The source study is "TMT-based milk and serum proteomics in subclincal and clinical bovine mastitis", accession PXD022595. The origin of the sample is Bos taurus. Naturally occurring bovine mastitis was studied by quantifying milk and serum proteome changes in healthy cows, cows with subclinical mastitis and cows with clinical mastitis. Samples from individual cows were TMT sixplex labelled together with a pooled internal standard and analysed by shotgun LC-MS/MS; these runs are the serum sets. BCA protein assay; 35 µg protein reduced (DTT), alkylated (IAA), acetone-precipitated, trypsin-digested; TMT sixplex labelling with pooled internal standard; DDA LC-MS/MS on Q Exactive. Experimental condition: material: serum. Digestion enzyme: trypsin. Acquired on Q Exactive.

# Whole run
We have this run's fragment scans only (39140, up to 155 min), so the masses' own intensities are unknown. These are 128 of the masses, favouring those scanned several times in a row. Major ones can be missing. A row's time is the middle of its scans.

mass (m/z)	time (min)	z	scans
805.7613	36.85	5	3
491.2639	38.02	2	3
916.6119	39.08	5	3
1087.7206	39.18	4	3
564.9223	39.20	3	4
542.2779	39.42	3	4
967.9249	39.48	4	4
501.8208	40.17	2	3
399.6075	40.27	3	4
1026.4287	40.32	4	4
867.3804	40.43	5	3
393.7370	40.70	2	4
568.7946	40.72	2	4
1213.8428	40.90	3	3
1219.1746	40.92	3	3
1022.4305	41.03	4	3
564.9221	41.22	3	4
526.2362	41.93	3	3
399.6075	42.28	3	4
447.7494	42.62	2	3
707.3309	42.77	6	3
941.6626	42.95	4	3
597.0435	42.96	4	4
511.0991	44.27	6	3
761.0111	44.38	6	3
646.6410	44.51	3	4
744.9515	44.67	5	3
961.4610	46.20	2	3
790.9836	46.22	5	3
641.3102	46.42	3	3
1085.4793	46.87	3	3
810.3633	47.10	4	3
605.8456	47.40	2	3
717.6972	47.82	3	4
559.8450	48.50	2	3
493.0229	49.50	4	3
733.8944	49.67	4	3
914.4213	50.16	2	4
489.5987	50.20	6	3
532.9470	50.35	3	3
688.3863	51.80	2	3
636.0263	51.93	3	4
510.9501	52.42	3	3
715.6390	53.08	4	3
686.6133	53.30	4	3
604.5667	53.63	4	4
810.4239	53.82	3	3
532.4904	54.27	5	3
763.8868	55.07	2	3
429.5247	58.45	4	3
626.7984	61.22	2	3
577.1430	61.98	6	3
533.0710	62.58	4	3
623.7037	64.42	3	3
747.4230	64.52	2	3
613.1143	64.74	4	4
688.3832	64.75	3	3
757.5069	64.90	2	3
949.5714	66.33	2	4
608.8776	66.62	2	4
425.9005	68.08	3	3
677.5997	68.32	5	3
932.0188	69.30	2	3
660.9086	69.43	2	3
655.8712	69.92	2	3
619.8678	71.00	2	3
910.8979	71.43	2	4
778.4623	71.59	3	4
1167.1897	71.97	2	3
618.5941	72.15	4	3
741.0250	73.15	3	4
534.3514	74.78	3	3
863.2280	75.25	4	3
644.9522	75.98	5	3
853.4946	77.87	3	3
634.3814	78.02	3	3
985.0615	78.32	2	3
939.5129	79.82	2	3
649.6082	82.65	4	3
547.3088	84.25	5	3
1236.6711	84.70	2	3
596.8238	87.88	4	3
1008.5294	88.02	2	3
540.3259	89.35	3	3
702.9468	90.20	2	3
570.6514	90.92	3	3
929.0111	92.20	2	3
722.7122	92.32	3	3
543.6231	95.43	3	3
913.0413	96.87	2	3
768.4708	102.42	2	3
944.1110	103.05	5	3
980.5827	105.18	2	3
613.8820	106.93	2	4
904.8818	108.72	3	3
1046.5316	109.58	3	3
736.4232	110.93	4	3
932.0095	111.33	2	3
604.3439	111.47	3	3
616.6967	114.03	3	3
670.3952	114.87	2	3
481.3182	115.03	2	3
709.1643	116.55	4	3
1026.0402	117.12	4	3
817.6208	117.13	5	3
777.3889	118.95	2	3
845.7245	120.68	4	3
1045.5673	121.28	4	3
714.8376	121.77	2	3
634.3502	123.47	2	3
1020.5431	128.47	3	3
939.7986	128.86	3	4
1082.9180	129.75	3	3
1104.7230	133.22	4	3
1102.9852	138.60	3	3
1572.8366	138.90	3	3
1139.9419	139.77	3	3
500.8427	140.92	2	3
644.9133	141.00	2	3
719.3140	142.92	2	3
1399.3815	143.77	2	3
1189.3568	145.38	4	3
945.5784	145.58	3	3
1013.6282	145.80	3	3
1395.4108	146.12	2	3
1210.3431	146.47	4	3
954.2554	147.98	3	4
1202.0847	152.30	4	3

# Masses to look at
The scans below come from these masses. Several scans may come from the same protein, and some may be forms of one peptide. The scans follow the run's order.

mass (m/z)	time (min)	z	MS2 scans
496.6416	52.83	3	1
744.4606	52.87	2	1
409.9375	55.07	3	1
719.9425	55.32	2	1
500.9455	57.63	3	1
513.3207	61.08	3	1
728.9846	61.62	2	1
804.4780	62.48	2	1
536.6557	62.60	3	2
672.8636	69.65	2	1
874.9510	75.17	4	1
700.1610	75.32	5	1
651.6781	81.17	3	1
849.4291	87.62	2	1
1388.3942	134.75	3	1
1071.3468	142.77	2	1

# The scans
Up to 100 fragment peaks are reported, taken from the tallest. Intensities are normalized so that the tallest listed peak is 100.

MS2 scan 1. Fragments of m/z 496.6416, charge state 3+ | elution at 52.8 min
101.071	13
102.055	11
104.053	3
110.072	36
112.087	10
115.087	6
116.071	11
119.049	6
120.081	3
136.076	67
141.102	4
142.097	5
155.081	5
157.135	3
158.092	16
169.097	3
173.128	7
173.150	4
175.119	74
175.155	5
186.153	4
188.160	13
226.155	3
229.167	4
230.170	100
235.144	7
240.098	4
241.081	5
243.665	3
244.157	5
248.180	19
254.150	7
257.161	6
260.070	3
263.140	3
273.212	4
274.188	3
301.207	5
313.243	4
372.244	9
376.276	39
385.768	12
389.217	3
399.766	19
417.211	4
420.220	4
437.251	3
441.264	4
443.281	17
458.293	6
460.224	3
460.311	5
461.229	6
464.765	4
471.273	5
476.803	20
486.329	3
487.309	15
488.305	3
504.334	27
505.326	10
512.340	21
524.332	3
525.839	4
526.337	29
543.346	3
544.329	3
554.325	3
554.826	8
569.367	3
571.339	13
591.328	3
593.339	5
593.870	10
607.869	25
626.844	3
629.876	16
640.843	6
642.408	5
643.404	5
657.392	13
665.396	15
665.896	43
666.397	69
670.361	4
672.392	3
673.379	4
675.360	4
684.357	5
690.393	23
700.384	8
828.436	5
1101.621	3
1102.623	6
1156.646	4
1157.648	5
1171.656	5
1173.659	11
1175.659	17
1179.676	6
Annotation: Imm-R-NH3 = 112.087, Imm-Y = 136.076, y1-NH3 = 158.092, y1 = 175.119, cleaved tag = 230.170, internal-PGV = 254.150, y2-NH3 = 257.161, y2 = 274.188, b3 2+ = 399.766, internal-PGVY = 417.211, y3-NH3 = 420.220, y3 = 437.251, b2 = 441.264, b5 2+ = 476.803, internal-K(tmt)PG = 512.340, y7 2+ = 524.332, b6 2+ = 526.337, y5 = 593.339, b7 2+ = 607.869, y6 = 690.393
First choice: (tmt)-PNK(tmt)PGVYVR [99%]
Source protein: Plasminogen (PLG, P06868)

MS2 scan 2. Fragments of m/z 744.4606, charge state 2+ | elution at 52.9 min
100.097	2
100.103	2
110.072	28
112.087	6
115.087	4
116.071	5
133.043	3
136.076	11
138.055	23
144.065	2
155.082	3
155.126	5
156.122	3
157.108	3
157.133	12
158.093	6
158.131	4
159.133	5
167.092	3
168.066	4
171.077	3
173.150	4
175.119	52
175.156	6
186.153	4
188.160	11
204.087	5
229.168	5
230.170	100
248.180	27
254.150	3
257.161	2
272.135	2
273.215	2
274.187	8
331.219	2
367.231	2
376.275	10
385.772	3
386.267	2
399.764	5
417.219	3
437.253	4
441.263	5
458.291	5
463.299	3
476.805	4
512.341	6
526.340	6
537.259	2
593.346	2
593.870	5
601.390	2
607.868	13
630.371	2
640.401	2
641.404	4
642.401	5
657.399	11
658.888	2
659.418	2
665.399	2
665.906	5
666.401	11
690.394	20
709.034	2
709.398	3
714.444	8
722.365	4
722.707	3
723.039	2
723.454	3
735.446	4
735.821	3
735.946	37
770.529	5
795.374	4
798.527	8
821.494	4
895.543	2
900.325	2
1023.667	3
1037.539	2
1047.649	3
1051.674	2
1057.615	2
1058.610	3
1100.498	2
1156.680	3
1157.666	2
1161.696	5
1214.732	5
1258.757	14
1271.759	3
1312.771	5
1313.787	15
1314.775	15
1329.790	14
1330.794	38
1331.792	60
The same neutral mass as scan 1, in a different charge state and at about the same time. Shared peaks include scan 1's b5 2+, b6 2+, b7 2+, y1, y2, y3, y5 and y6.
Annotation: Imm-R-NH3 = 112.087, Imm-Y = 136.076, y1-H2O = 157.108, y1-NH3 = 158.093, y1 = 175.119, cleaved tag = 230.170, internal-PGV = 254.150, y2-NH3 = 257.161, y2 = 274.187, y3 = 437.253, b2 = 441.263, b5 2+ = 476.805, internal-K(tmt)PG = 512.341, b6 2+ = 526.340, y5 = 593.346, b7 2+ = 607.868, b8 2+ = 657.399, y6 = 690.394, precursor-H2O 2+ = 735.446, precursor-NH3 2+ = 735.946, a3 = 770.529, b3 = 798.527, a6 = 1023.667, y7 = 1047.649, b6 = 1051.674, y8 = 1161.696, b7 = 1214.732, b8 = 1313.787
First choice: (tmt)-PNK(tmt)PGVYVR [99%]
Source protein: Plasminogen (PLG, P06868)

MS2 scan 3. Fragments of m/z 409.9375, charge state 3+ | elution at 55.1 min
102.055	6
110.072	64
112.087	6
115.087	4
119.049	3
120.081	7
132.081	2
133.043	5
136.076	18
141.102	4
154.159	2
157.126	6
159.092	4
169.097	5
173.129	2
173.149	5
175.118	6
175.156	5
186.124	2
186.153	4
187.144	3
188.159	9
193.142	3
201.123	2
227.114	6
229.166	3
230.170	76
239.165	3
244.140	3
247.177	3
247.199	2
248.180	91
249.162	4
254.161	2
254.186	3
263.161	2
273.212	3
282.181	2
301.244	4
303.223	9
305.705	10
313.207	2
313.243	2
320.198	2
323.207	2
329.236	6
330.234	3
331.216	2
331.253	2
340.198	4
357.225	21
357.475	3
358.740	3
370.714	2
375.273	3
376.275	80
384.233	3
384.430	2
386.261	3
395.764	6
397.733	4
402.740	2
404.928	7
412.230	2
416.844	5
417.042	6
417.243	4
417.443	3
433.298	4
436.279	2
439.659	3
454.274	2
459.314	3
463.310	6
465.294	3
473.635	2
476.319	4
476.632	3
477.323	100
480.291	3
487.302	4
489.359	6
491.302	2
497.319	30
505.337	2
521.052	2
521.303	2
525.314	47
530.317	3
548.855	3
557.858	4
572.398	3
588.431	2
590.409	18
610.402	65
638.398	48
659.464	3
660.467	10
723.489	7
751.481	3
Annotation: Imm-R-NH3 = 112.087, a2 = 173.129, b2 = 201.123, cleaved tag = 230.170, y2 2+ = 239.165, b5 2+ = 263.161, internal-PAI = 282.181, b3-NH3 = 340.198, b3 = 357.225, y1 = 376.275, internal-SRPA = 412.230, b4 = 454.274, y2-H2O = 459.314, y2 = 477.323, a5 = 497.319, y7-H2O 2+ = 505.337, b5 = 525.314, y8-H2O 2+ = 548.855, y8 2+ = 557.858, y3-H2O = 572.398, y3 = 590.409, a6 = 610.402, b6 = 638.398, a7 = 723.489, b7 = 751.481
First choice: LSRPAIITK(tmt) [99%]
Source protein: Plasminogen (PLG, P06868)

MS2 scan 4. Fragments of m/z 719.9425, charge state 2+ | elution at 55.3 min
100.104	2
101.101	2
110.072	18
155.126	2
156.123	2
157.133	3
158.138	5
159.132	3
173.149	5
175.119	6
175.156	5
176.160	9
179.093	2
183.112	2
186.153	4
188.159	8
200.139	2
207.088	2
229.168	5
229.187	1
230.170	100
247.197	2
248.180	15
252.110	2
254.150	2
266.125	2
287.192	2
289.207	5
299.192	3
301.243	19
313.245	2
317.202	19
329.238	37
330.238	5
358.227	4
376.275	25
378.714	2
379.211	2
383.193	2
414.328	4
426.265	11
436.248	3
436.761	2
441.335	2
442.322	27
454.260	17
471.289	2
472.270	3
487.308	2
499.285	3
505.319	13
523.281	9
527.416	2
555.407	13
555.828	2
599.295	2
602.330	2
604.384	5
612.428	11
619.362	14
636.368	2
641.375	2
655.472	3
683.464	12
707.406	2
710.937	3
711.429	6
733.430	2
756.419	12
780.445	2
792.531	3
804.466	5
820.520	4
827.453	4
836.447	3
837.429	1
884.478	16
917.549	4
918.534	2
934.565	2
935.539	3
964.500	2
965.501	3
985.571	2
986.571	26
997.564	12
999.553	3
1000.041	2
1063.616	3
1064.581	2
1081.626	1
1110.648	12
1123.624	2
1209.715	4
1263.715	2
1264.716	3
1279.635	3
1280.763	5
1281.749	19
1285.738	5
Annotation: Imm-H = 110.072, cleaved tag = 230.170, internal-HN = 252.110, internal-GAH = 266.125, a1 = 301.243, b1 = 329.238, y1 = 376.275, y4 2+ = 378.714, internal-LGAH = 379.211, a2 = 414.328, b2 = 442.322, y2-H2O = 487.308, y7 2+ = 499.285, y2 = 505.319, a3 = 527.416, b3 = 555.407, y8 2+ = 555.828, y3-NH3 = 602.330, b4 = 612.428, y3 = 619.362, a5 = 655.472, b5 = 683.464, precursor-H2O 2+ = 710.937, precursor-NH3 2+ = 711.429, y4 = 756.419, a6 = 792.531, b6 = 820.520, y5 = 827.453, y6 = 884.478, b7-NH3 = 917.549, b7 = 934.565, y7 = 997.564, b8 = 1063.616, y8 = 1110.648
First choice: (tmt)-VILGAHNEK(tmt) [99%]
Source protein: Plasminogen (PLG, P06868)

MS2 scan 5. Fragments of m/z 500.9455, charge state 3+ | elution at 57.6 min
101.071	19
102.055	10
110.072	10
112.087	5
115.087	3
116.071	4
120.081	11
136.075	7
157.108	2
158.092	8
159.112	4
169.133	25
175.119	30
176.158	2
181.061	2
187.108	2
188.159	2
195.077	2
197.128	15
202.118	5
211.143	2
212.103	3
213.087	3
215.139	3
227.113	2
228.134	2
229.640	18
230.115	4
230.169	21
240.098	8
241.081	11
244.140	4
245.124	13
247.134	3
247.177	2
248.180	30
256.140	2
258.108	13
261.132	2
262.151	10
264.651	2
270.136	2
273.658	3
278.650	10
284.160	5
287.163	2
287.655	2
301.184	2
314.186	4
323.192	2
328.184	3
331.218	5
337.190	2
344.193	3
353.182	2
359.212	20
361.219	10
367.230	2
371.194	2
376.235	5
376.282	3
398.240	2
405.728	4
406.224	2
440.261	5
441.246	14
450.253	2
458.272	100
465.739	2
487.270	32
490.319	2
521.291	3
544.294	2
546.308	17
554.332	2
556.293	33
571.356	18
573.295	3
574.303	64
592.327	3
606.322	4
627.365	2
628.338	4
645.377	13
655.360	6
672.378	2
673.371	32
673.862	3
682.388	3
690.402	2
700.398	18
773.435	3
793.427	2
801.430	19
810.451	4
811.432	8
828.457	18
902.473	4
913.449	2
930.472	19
Annotation: Imm-Q = 101.071, Imm-E = 102.055, Imm-R-NH3 = 112.087, y1-H2O = 157.108, y1-NH3 = 158.092, internal-SV-CO = 159.112, internal-PV-CO = 169.133, y1 = 175.119, internal-SV = 187.108, internal-PV = 197.128, internal-IP = 211.143, internal-VQ = 228.134, y4 2+ = 229.640, internal-QE-CO = 230.115, cleaved tag = 230.169, internal-QE-H2O = 240.098, y2-H2O = 244.140, y2-NH3 = 245.124, internal-QE = 258.108, y2 = 262.151, internal-PVS = 284.160, a1 = 331.218, y3-NH3 = 344.193, internal-QEI-H2O = 353.182, b1 = 359.212, y3 = 361.219, internal-QEI = 371.194, y7-H2O 2+ = 405.728, y4-H2O = 440.261, y4-NH3 = 441.246, y4 = 458.272, b2 = 487.270, a3 = 546.308, y5-NH3 = 554.332, b3-H2O = 556.293, y5 = 571.356, b3 = 574.303, a4 = 645.377, b4-H2O = 655.360, b4 = 673.371, y6-H2O = 682.388, y6 = 700.398, a5 = 773.435, b5 = 801.430, y7-H2O = 810.451, y7-NH3 = 811.432, y7 = 828.457, a6 = 902.473, b6-NH3 = 913.449, b6 = 930.472
First choice: (tmt)-EQSVQEIPVSR [99%]
Source protein: Plasminogen (PLG, P06868)

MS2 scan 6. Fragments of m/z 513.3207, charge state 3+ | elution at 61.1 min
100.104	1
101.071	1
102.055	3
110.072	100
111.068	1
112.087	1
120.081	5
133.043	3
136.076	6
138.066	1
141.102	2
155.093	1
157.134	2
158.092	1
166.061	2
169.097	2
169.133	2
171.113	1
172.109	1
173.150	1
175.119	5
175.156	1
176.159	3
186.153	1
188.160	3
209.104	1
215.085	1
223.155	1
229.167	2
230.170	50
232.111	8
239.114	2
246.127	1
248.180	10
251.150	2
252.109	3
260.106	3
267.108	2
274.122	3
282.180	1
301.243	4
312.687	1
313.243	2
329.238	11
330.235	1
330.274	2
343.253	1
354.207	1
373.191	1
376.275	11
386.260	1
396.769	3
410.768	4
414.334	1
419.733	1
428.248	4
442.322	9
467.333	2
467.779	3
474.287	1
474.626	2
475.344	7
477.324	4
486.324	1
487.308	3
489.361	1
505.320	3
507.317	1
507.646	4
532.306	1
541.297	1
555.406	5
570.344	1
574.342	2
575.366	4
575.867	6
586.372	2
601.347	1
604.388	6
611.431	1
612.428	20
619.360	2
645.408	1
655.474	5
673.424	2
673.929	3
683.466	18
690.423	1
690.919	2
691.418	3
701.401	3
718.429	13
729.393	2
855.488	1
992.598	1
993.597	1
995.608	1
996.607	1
Against scan 4, this peptide measures about 99.07 Da heavier. The peaks in common include scan 4's b1, b2, b3, b4 and b5. Shifted by that mass, divided by the ion's charge: that scan's y1 to 475.344 (y2 here), y2 to 604.388 (y3 here), y3 to 718.429 (y4 here), y4 to 855.488 (y5 here), y4 2+ to 428.248 (y5 2+ here).
Annotation: Imm-E = 102.055, Imm-H = 110.072, internal-LG = 171.113, internal-AH = 209.104, cleaved tag = 230.170, internal-HN = 252.109, a1 = 301.243, b1 = 329.238, b6 2+ = 410.768, y5-NH3 2+ = 419.733, y5 2+ = 428.248, b2 = 442.322, y2 = 475.344, internal-EK(tmt) = 487.308, precursor-H2O 3+ = 507.317, precursor-NH3 3+ = 507.646, b8 2+ = 532.306, b3 = 555.406, y3-H2O = 586.372, internal-NEK(tmt) = 601.347, y3 = 604.388, b4 = 612.428, a5 = 655.474, b5 = 683.466, y4-NH3 = 701.401, y4 = 718.429, y5 = 855.488
First choice: (tmt)-VILGAHNEK(tmt)V [99%]
Source protein: Plasminogen (PLG, P06868)

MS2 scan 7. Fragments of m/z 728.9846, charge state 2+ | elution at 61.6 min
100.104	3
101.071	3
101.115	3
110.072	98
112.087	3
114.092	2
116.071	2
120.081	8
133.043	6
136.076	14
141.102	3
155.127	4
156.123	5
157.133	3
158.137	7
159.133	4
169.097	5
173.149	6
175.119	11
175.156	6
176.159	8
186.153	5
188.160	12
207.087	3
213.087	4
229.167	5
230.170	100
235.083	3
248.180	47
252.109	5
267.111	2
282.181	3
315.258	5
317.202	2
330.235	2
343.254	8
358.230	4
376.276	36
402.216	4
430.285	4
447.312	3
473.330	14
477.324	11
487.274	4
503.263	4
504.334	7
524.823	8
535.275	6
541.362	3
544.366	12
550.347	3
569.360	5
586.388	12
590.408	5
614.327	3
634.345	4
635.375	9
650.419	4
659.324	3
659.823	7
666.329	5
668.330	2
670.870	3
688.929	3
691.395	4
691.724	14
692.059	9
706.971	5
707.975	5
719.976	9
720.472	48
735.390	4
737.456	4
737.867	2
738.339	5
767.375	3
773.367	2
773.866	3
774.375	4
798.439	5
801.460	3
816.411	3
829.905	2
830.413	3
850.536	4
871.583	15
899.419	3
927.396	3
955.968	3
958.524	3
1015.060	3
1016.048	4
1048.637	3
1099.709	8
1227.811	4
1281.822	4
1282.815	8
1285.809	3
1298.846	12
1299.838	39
Compared with scan 3, this peptide measures about 229.16 Da heavier. Recurring here: that scan's y1, y2 and y3. Shifted by that mass: that scan's b2 to 430.285, b3 to 586.388.
Annotation: Imm-R-NH3 = 112.087, cleaved tag = 230.170, a1 = 315.258, b1 = 343.254, y1 = 376.276, b2 = 430.285, y2 = 477.324, b3-NH3 = 569.360, b3 = 586.388, y3 = 590.408, precursor-H2O 2+ = 719.976, precursor-NH3 2+ = 720.472, b5-NH3 = 737.456, b6-NH3 = 850.536, y6 = 871.583
First choice: (tmt)-LSRPAIITK(tmt) [98%]
Source protein: Plasminogen (PLG, P06868)

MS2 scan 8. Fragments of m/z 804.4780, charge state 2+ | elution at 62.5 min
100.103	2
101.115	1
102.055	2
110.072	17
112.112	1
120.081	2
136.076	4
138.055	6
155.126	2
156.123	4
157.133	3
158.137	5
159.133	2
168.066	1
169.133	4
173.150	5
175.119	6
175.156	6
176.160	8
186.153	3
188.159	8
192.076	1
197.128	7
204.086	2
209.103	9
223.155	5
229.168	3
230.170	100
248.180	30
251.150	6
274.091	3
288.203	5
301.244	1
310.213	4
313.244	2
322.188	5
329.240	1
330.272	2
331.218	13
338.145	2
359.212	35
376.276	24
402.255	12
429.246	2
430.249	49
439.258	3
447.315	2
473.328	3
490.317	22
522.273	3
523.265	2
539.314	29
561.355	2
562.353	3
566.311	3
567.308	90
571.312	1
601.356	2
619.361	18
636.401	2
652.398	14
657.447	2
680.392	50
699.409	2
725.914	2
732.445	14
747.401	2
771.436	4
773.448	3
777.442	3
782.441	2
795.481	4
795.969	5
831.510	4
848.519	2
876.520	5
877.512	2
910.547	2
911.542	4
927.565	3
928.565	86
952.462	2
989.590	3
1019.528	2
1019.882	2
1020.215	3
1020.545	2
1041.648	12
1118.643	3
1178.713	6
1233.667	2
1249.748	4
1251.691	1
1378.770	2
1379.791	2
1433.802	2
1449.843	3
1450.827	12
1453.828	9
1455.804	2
Annotation: Imm-E = 102.055, Imm-H = 110.072, internal-PV-CO = 169.133, internal-PV = 197.128, internal-AH = 209.103, internal-HL-CO = 223.155, cleaved tag = 230.170, internal-HL = 251.150, internal-LPV = 310.213, internal-AHL = 322.188, a1 = 331.218, b1 = 359.212, y1 = 376.276, a2 = 402.255, b2 = 430.249, internal-PVIE = 439.258, y2 = 490.317, a3 = 539.314, b3 = 567.308, y3-H2O = 601.356, y3 = 619.361, a4 = 652.398, b4 = 680.392, y4 = 732.445, b5 = 777.442, precursor-H2O 2+ = 795.481, precursor-NH3 2+ = 795.969, y5 = 831.510, a6 = 848.519, b6 = 876.520, y6-H2O = 910.547, y6-NH3 = 911.542, y6 = 928.565, b7 = 989.590, y7 = 1041.648, b8 = 1118.643, y8 = 1178.713, y9 = 1249.748
First choice: (tmt)-EAHLPVIENK(tmt) [99%]
Source protein: Plasminogen (PLG, P06868)

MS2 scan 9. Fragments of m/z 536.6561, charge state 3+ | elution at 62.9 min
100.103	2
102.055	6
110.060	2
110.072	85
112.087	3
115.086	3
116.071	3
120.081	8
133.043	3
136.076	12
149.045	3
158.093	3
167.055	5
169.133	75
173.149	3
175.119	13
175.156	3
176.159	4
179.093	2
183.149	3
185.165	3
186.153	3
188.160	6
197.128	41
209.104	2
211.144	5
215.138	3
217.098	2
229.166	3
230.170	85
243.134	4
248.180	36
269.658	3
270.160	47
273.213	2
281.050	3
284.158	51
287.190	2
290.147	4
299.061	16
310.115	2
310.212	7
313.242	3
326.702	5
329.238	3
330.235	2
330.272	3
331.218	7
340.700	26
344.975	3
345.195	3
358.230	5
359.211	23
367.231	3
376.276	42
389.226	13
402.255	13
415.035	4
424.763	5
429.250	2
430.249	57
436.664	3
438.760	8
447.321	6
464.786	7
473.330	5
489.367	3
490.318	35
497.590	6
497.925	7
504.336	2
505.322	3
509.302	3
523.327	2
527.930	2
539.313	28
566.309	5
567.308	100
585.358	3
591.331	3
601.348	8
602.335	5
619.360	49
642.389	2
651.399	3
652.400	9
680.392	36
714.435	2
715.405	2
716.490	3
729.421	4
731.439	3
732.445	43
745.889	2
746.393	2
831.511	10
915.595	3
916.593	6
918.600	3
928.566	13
Same neutral mass as scan 8, at another charge and at about the same time. The peaks in common include that scan's b3, b4, y1, y2, y3, y4, y5 and y6.
Annotation: Imm-E = 102.055, Imm-H = 110.072, internal-PV-CO = 169.133, internal-LP-CO = 183.149, internal-PV = 197.128, internal-AH = 209.104, internal-LP = 211.144, internal-IE-CO = 215.138, cleaved tag = 230.170, internal-IE = 243.134, b3 2+ = 284.158, internal-LPV = 310.212, a1 = 331.218, b4 2+ = 340.700, b1 = 359.211, y1 = 376.276, b5 2+ = 389.226, a2 = 402.255, b2 = 430.249, b6 2+ = 438.760, y6 2+ = 464.786, y2 = 490.318, a3 = 539.313, b3 = 567.308, y3-H2O = 601.348, y3-NH3 = 602.335, y3 = 619.360, a4 = 652.400, b4 = 680.392, y4-H2O = 714.435, y4 = 732.445, y5 = 831.511, y6 = 928.566
First choice: (tmt)-EAHLPVIENK(tmt) [99%]
Source protein: Plasminogen (PLG, P06868)

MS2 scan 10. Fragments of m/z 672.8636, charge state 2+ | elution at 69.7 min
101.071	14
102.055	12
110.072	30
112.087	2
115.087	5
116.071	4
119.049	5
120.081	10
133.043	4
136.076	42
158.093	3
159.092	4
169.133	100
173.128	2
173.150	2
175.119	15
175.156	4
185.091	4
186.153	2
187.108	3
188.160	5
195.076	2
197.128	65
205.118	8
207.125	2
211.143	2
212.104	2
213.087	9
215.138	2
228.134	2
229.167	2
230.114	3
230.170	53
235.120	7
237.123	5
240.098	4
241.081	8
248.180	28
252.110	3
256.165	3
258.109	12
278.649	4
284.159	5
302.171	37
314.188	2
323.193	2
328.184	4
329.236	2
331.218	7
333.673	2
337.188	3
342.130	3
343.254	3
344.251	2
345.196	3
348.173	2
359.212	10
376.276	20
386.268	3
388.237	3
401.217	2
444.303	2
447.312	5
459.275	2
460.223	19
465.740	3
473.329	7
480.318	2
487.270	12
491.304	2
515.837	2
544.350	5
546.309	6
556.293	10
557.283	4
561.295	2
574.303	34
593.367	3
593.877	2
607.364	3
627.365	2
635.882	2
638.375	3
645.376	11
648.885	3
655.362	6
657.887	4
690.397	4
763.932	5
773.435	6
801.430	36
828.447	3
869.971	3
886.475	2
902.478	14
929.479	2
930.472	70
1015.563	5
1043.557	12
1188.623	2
Relative to scan 5, this peptide measures about 156.10 Da lighter. Shared peaks include that scan's b1, b2, b3, b5 and b6. Moved by the same mass: scan 5's y3 to 205.118 (y2 here), y4 to 302.171 (y3 here).
Annotation: Imm-Q = 101.071, Imm-E = 102.055, y2-H2O = 187.108, y2 = 205.118, cleaved tag = 230.170, y3-H2O = 284.159, y3 = 302.171, a1 = 331.218, b1 = 359.212, a2 = 459.275, b2 = 487.270, a3 = 546.309, b3-H2O = 556.293, b3 = 574.303, b4-H2O = 655.362, a5 = 773.435, b5 = 801.430, a6 = 902.478, b6 = 930.472, a7 = 1015.563, b7 = 1043.557
First choice: (tmt)-EQSVQEIPVS [99%]
Source protein: Plasminogen (PLG, P06868)

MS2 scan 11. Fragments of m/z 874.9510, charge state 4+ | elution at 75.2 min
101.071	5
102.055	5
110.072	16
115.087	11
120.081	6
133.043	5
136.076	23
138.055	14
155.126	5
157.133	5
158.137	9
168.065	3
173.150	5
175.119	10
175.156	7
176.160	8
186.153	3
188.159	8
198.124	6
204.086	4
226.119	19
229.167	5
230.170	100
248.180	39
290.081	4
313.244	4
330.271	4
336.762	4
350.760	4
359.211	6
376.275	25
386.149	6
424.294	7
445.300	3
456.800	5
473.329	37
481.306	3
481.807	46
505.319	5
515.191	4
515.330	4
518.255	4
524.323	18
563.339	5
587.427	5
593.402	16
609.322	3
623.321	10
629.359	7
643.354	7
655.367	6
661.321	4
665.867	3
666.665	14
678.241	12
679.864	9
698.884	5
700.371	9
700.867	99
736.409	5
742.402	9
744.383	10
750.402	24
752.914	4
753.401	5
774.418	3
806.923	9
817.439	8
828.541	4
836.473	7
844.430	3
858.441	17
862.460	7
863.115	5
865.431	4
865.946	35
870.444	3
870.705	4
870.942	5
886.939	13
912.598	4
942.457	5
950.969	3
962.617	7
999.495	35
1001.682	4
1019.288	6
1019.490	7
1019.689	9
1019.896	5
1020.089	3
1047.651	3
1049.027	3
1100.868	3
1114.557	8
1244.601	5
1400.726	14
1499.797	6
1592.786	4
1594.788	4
Annotation: Imm-Q = 101.071, Imm-E = 102.055, Imm-F = 120.081, Imm-C(cam) = 133.043, Imm-Y = 136.076, internal-PQ-CO = 198.124, internal-PQ = 226.119, cleaved tag = 230.170, internal-C(cam)E = 290.081, b2 2+ = 350.760, y1 = 376.275, internal-PQC(cam) = 386.149, b3 2+ = 424.294, y2 = 473.329, b4 2+ = 481.807, internal-PQC(cam)E = 515.191, y5 2+ = 524.323, b5 2+ = 563.339, b1 = 587.427, b6 2+ = 643.354, y7 2+ = 655.367, y13 3+ = 666.665, y8 2+ = 698.884, b7 2+ = 700.867, y9 2+ = 742.402, b8 2+ = 750.402, y10 2+ = 806.923, precursor-H2O 4+ = 870.444, y11 2+ = 886.939, y12-NH3 2+ = 942.457, y12 2+ = 950.969, y13 2+ = 999.495, y14 2+ = 1049.027, b7 = 1400.726, b8 = 1499.797
First choice: (tmt)-K(tmt)LFDYC(cam)DVPQC(cam)ESSFDC(cam)GK(tmt)PK(tmt) [99%]
Source protein: a variant or close relative of Plasminogen (PLG, P06868)

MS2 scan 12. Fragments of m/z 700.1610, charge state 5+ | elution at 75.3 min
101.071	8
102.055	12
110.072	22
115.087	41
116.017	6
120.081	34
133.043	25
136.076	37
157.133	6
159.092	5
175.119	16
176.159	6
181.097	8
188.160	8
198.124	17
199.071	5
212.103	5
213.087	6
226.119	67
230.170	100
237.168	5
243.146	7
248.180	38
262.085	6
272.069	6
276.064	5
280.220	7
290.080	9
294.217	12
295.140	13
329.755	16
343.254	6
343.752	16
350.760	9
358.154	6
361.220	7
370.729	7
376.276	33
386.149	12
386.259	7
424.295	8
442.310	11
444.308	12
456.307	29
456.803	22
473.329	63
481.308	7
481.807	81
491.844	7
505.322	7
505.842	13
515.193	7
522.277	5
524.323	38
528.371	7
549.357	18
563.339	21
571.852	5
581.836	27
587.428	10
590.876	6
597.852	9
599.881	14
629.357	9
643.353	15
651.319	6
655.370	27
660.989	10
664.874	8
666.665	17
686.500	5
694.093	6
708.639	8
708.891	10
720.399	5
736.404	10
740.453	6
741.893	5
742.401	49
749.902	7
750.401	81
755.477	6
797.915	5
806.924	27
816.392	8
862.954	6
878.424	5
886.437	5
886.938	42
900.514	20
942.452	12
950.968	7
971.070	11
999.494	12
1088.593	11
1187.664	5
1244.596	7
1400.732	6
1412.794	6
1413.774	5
Same neutral mass as scan 11, at another charge and at about the same time. Recurring here: scan 11's y5 2+, y7 2+, y9 2+, y10 2+, y11 2+, y12 2+, y13 2+ and y13 3+.
Annotation: Imm-Q = 101.071, Imm-E = 102.055, Imm-F = 120.081, Imm-C(cam) = 133.043, Imm-Y = 136.076, internal-PQ-CO = 198.124, internal-PQ = 226.119, cleaved tag = 230.170, y2 2+ = 237.168, internal-C(cam)E-CO = 262.085, internal-C(cam)E-H2O = 272.069, internal-C(cam)D = 276.064, internal-C(cam)E = 290.080, b1 2+ = 294.217, b2 2+ = 350.760, y1 = 376.276, internal-PQC(cam) = 386.149, b3 2+ = 424.295, y4 2+ = 444.308, y2 = 473.329, b4 2+ = 481.807, internal-PQC(cam)E = 515.193, y5 2+ = 524.323, b5 2+ = 563.339, y6 2+ = 581.836, b1 = 587.428, b6 2+ = 643.353, y7 2+ = 655.370, y13 3+ = 666.665, b8-NH3 2+ = 741.893, y9 2+ = 742.401, b8 2+ = 750.401, y10-H2O 2+ = 797.915, y10 2+ = 806.924, b10 2+ = 862.954, y11-NH3 2+ = 878.424, y11 2+ = 886.938, y12-NH3 2+ = 942.452, y12 2+ = 950.968, y13 2+ = 999.494, b7 = 1400.732
First choice: (tmt)-K(tmt)LFDYC(cam)DVPQC(cam)ESSFDC(cam)GK(tmt)PK(tmt) [99%]
Source protein: a variant or close relative of Plasminogen (PLG, P06868)
Probably mixed in: (tmt)-K(tmt)VPQVSTPTLVEVSR, charge 3, m/z 700.09; its peaks: y1 = 175.119, y3 = 361.220, b2 = 686.500, y8 = 900.514, y10 = 1088.593, y11 = 1187.664

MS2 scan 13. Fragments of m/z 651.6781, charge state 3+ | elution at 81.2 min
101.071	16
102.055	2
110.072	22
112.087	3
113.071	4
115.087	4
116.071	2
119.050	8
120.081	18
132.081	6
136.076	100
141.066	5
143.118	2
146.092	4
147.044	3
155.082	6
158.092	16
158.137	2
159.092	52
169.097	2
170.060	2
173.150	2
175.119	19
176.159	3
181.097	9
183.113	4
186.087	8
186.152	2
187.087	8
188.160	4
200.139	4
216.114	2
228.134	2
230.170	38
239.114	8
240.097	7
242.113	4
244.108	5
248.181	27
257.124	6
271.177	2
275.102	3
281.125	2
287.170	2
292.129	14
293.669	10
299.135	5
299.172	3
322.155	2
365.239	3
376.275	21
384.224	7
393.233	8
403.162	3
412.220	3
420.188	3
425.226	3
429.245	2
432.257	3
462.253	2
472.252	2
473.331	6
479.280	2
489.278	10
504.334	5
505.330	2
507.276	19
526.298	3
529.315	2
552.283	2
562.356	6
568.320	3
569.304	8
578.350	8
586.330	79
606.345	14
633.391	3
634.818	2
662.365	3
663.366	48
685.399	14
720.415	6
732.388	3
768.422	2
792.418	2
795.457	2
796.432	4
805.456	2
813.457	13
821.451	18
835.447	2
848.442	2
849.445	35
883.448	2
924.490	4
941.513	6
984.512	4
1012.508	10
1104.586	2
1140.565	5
Annotation: Imm-Q = 101.071, Imm-R-NH3 = 112.087, Imm-Y = 136.076, internal-PG = 155.082, y1-NH3 = 158.092, Imm-W = 159.092, y1 = 175.119, internal-QV-CO = 200.139, internal-GW-CO = 216.114, internal-QV = 228.134, cleaved tag = 230.170, internal-PGS = 242.113, internal-GW = 244.108, internal-QQ = 257.124, y2-NH3 = 271.177, internal-YQ = 292.129, y6 2+ = 293.669, internal-PGSG = 299.135, a1 = 365.239, b1 = 393.233, internal-PGSGL = 412.220, internal-YQQ = 420.188, y4 = 432.257, y9-H2O 2+ = 462.253, y5-NH3 = 472.252, a2 = 479.280, y5 = 489.278, b2 = 507.276, y6-H2O = 568.320, y6-NH3 = 569.304, a3 = 578.350, y6 = 586.330, b3 = 606.345, b4 = 663.366, y7 = 685.399, y8-NH3 = 796.432, y8 = 813.457, a5 = 821.451, b5 = 849.445, y9-NH3 = 924.490, y9 = 941.513, a6 = 984.512, b6 = 1012.508, y10 = 1104.586, b7 = 1140.565
First choice: (tmt)-YNVGWYQQVPGSGLR [99%]
Source protein: Ig-like domain-containing protein (A0AAA9TUD4)

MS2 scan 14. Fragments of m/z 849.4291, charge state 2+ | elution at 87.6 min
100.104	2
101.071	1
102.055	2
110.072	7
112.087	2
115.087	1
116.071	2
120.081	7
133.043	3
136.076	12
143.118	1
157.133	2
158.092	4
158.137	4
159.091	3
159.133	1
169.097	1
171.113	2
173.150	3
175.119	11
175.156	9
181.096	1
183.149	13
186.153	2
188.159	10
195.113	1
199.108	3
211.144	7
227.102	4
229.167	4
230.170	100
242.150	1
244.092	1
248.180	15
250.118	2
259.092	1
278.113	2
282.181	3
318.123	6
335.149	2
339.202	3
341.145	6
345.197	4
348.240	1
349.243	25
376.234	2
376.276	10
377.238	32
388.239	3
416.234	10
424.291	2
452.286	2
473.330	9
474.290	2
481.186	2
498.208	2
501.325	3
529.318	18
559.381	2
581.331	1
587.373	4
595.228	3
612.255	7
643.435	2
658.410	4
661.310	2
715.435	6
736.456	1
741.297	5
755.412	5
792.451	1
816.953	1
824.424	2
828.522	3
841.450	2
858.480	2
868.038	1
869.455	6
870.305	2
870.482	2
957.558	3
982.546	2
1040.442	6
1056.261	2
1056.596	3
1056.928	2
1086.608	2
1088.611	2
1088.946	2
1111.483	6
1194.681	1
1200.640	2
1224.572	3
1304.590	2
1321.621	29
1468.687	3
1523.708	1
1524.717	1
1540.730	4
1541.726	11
Annotation: Imm-E = 102.055, Imm-R-NH3 = 112.087, Imm-F = 120.081, Imm-C(cam) = 133.043, Imm-Y = 136.076, y1-NH3 = 158.092, y1 = 175.119, cleaved tag = 230.170, internal-LAG = 242.150, internal-PLA = 282.181, y2-NH3 = 318.123, y2 = 335.149, internal-PLAG = 339.202, a1 = 349.243, b1 = 377.238, internal-PLAGL = 452.286, b2 = 474.290, y3-NH3 = 481.186, y3 = 498.208, a3 = 559.381, internal-PLAGLE = 581.331, b3 = 587.373, y4-NH3 = 595.228, y4 = 612.255, b4 = 658.410, y11 2+ = 661.310, b5 = 715.435, y5 = 741.297, b6 = 828.522, b7 = 957.558, y8 = 1040.442, b8 = 1086.608, y9 = 1111.483, b9 = 1200.640, y10 = 1224.572, y11-NH3 = 1304.590, y11 = 1321.621
First choice: (tmt)-FPLAGLEENYC(cam)R [99%]
Source protein: Plasminogen (PLG, P06868)

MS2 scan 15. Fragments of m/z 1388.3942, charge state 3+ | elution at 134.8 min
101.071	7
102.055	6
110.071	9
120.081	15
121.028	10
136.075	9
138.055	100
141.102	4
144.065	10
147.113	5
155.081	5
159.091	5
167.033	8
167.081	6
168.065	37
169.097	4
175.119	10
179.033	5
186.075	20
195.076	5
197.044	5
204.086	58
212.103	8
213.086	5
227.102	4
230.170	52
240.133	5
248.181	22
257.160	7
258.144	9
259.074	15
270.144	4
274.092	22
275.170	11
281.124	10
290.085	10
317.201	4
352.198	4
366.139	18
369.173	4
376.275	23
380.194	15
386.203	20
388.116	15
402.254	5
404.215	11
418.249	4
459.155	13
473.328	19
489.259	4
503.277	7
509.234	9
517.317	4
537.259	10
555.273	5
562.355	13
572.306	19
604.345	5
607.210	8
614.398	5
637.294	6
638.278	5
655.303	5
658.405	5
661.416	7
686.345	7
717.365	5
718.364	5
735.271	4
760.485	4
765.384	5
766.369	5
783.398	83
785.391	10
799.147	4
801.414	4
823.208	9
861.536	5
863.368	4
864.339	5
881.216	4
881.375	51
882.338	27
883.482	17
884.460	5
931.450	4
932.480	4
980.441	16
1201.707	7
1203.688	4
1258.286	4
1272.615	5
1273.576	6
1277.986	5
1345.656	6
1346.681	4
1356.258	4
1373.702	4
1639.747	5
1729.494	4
Annotation: none made
First choice: none found

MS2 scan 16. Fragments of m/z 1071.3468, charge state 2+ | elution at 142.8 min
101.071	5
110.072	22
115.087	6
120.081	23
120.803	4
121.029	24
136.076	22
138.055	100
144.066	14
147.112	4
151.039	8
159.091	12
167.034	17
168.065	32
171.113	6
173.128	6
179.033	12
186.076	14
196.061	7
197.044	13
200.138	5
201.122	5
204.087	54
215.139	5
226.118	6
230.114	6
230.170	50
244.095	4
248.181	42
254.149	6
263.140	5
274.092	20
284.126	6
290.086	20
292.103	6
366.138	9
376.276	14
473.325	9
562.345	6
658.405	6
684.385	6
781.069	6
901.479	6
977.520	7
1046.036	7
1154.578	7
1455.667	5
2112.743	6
Annotation: none made
First choice: none found

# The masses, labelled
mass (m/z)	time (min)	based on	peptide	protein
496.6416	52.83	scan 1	(tmt)-PNK(tmt)PGVYVR	PLG
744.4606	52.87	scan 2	(tmt)-PNK(tmt)PGVYVR	PLG
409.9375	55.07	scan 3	LSRPAIITK(tmt)	PLG
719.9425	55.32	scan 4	(tmt)-VILGAHNEK(tmt)	PLG
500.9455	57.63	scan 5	(tmt)-EQSVQEIPVSR	PLG
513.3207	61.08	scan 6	(tmt)-VILGAHNEK(tmt)V	PLG
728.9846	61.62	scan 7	(tmt)-LSRPAIITK(tmt)	PLG
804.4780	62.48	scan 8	(tmt)-EAHLPVIENK(tmt)	PLG
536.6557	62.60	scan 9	(tmt)-EAHLPVIENK(tmt)	PLG
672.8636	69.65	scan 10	(tmt)-EQSVQEIPVS	PLG
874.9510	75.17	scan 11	(tmt)-K(tmt)LFDYC(cam)DVPQC(cam)ESSFDC(cam)GK(tmt)PK(tmt)	a variant or close relative of PLG
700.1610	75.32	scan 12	(tmt)-K(tmt)LFDYC(cam)DVPQC(cam)ESSFDC(cam)GK(tmt)PK(tmt)	a variant or close relative of PLG
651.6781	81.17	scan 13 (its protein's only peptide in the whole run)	(tmt)-YNVGWYQQVPGSGLR	Ig-like domain-containing protein (A0AAA9TUD4) (rests on one peptide)
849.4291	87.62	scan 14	(tmt)-FPLAGLEENYC(cam)R	PLG
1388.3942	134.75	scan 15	not assigned	-
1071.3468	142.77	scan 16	not assigned	-

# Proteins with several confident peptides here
- Scans 1, 2, 3, 4, 5, 6, 7, 8, 9, 10, 11, 12 and 14: 9 peptides of Plasminogen (PLG, P06868) or of its close relatives.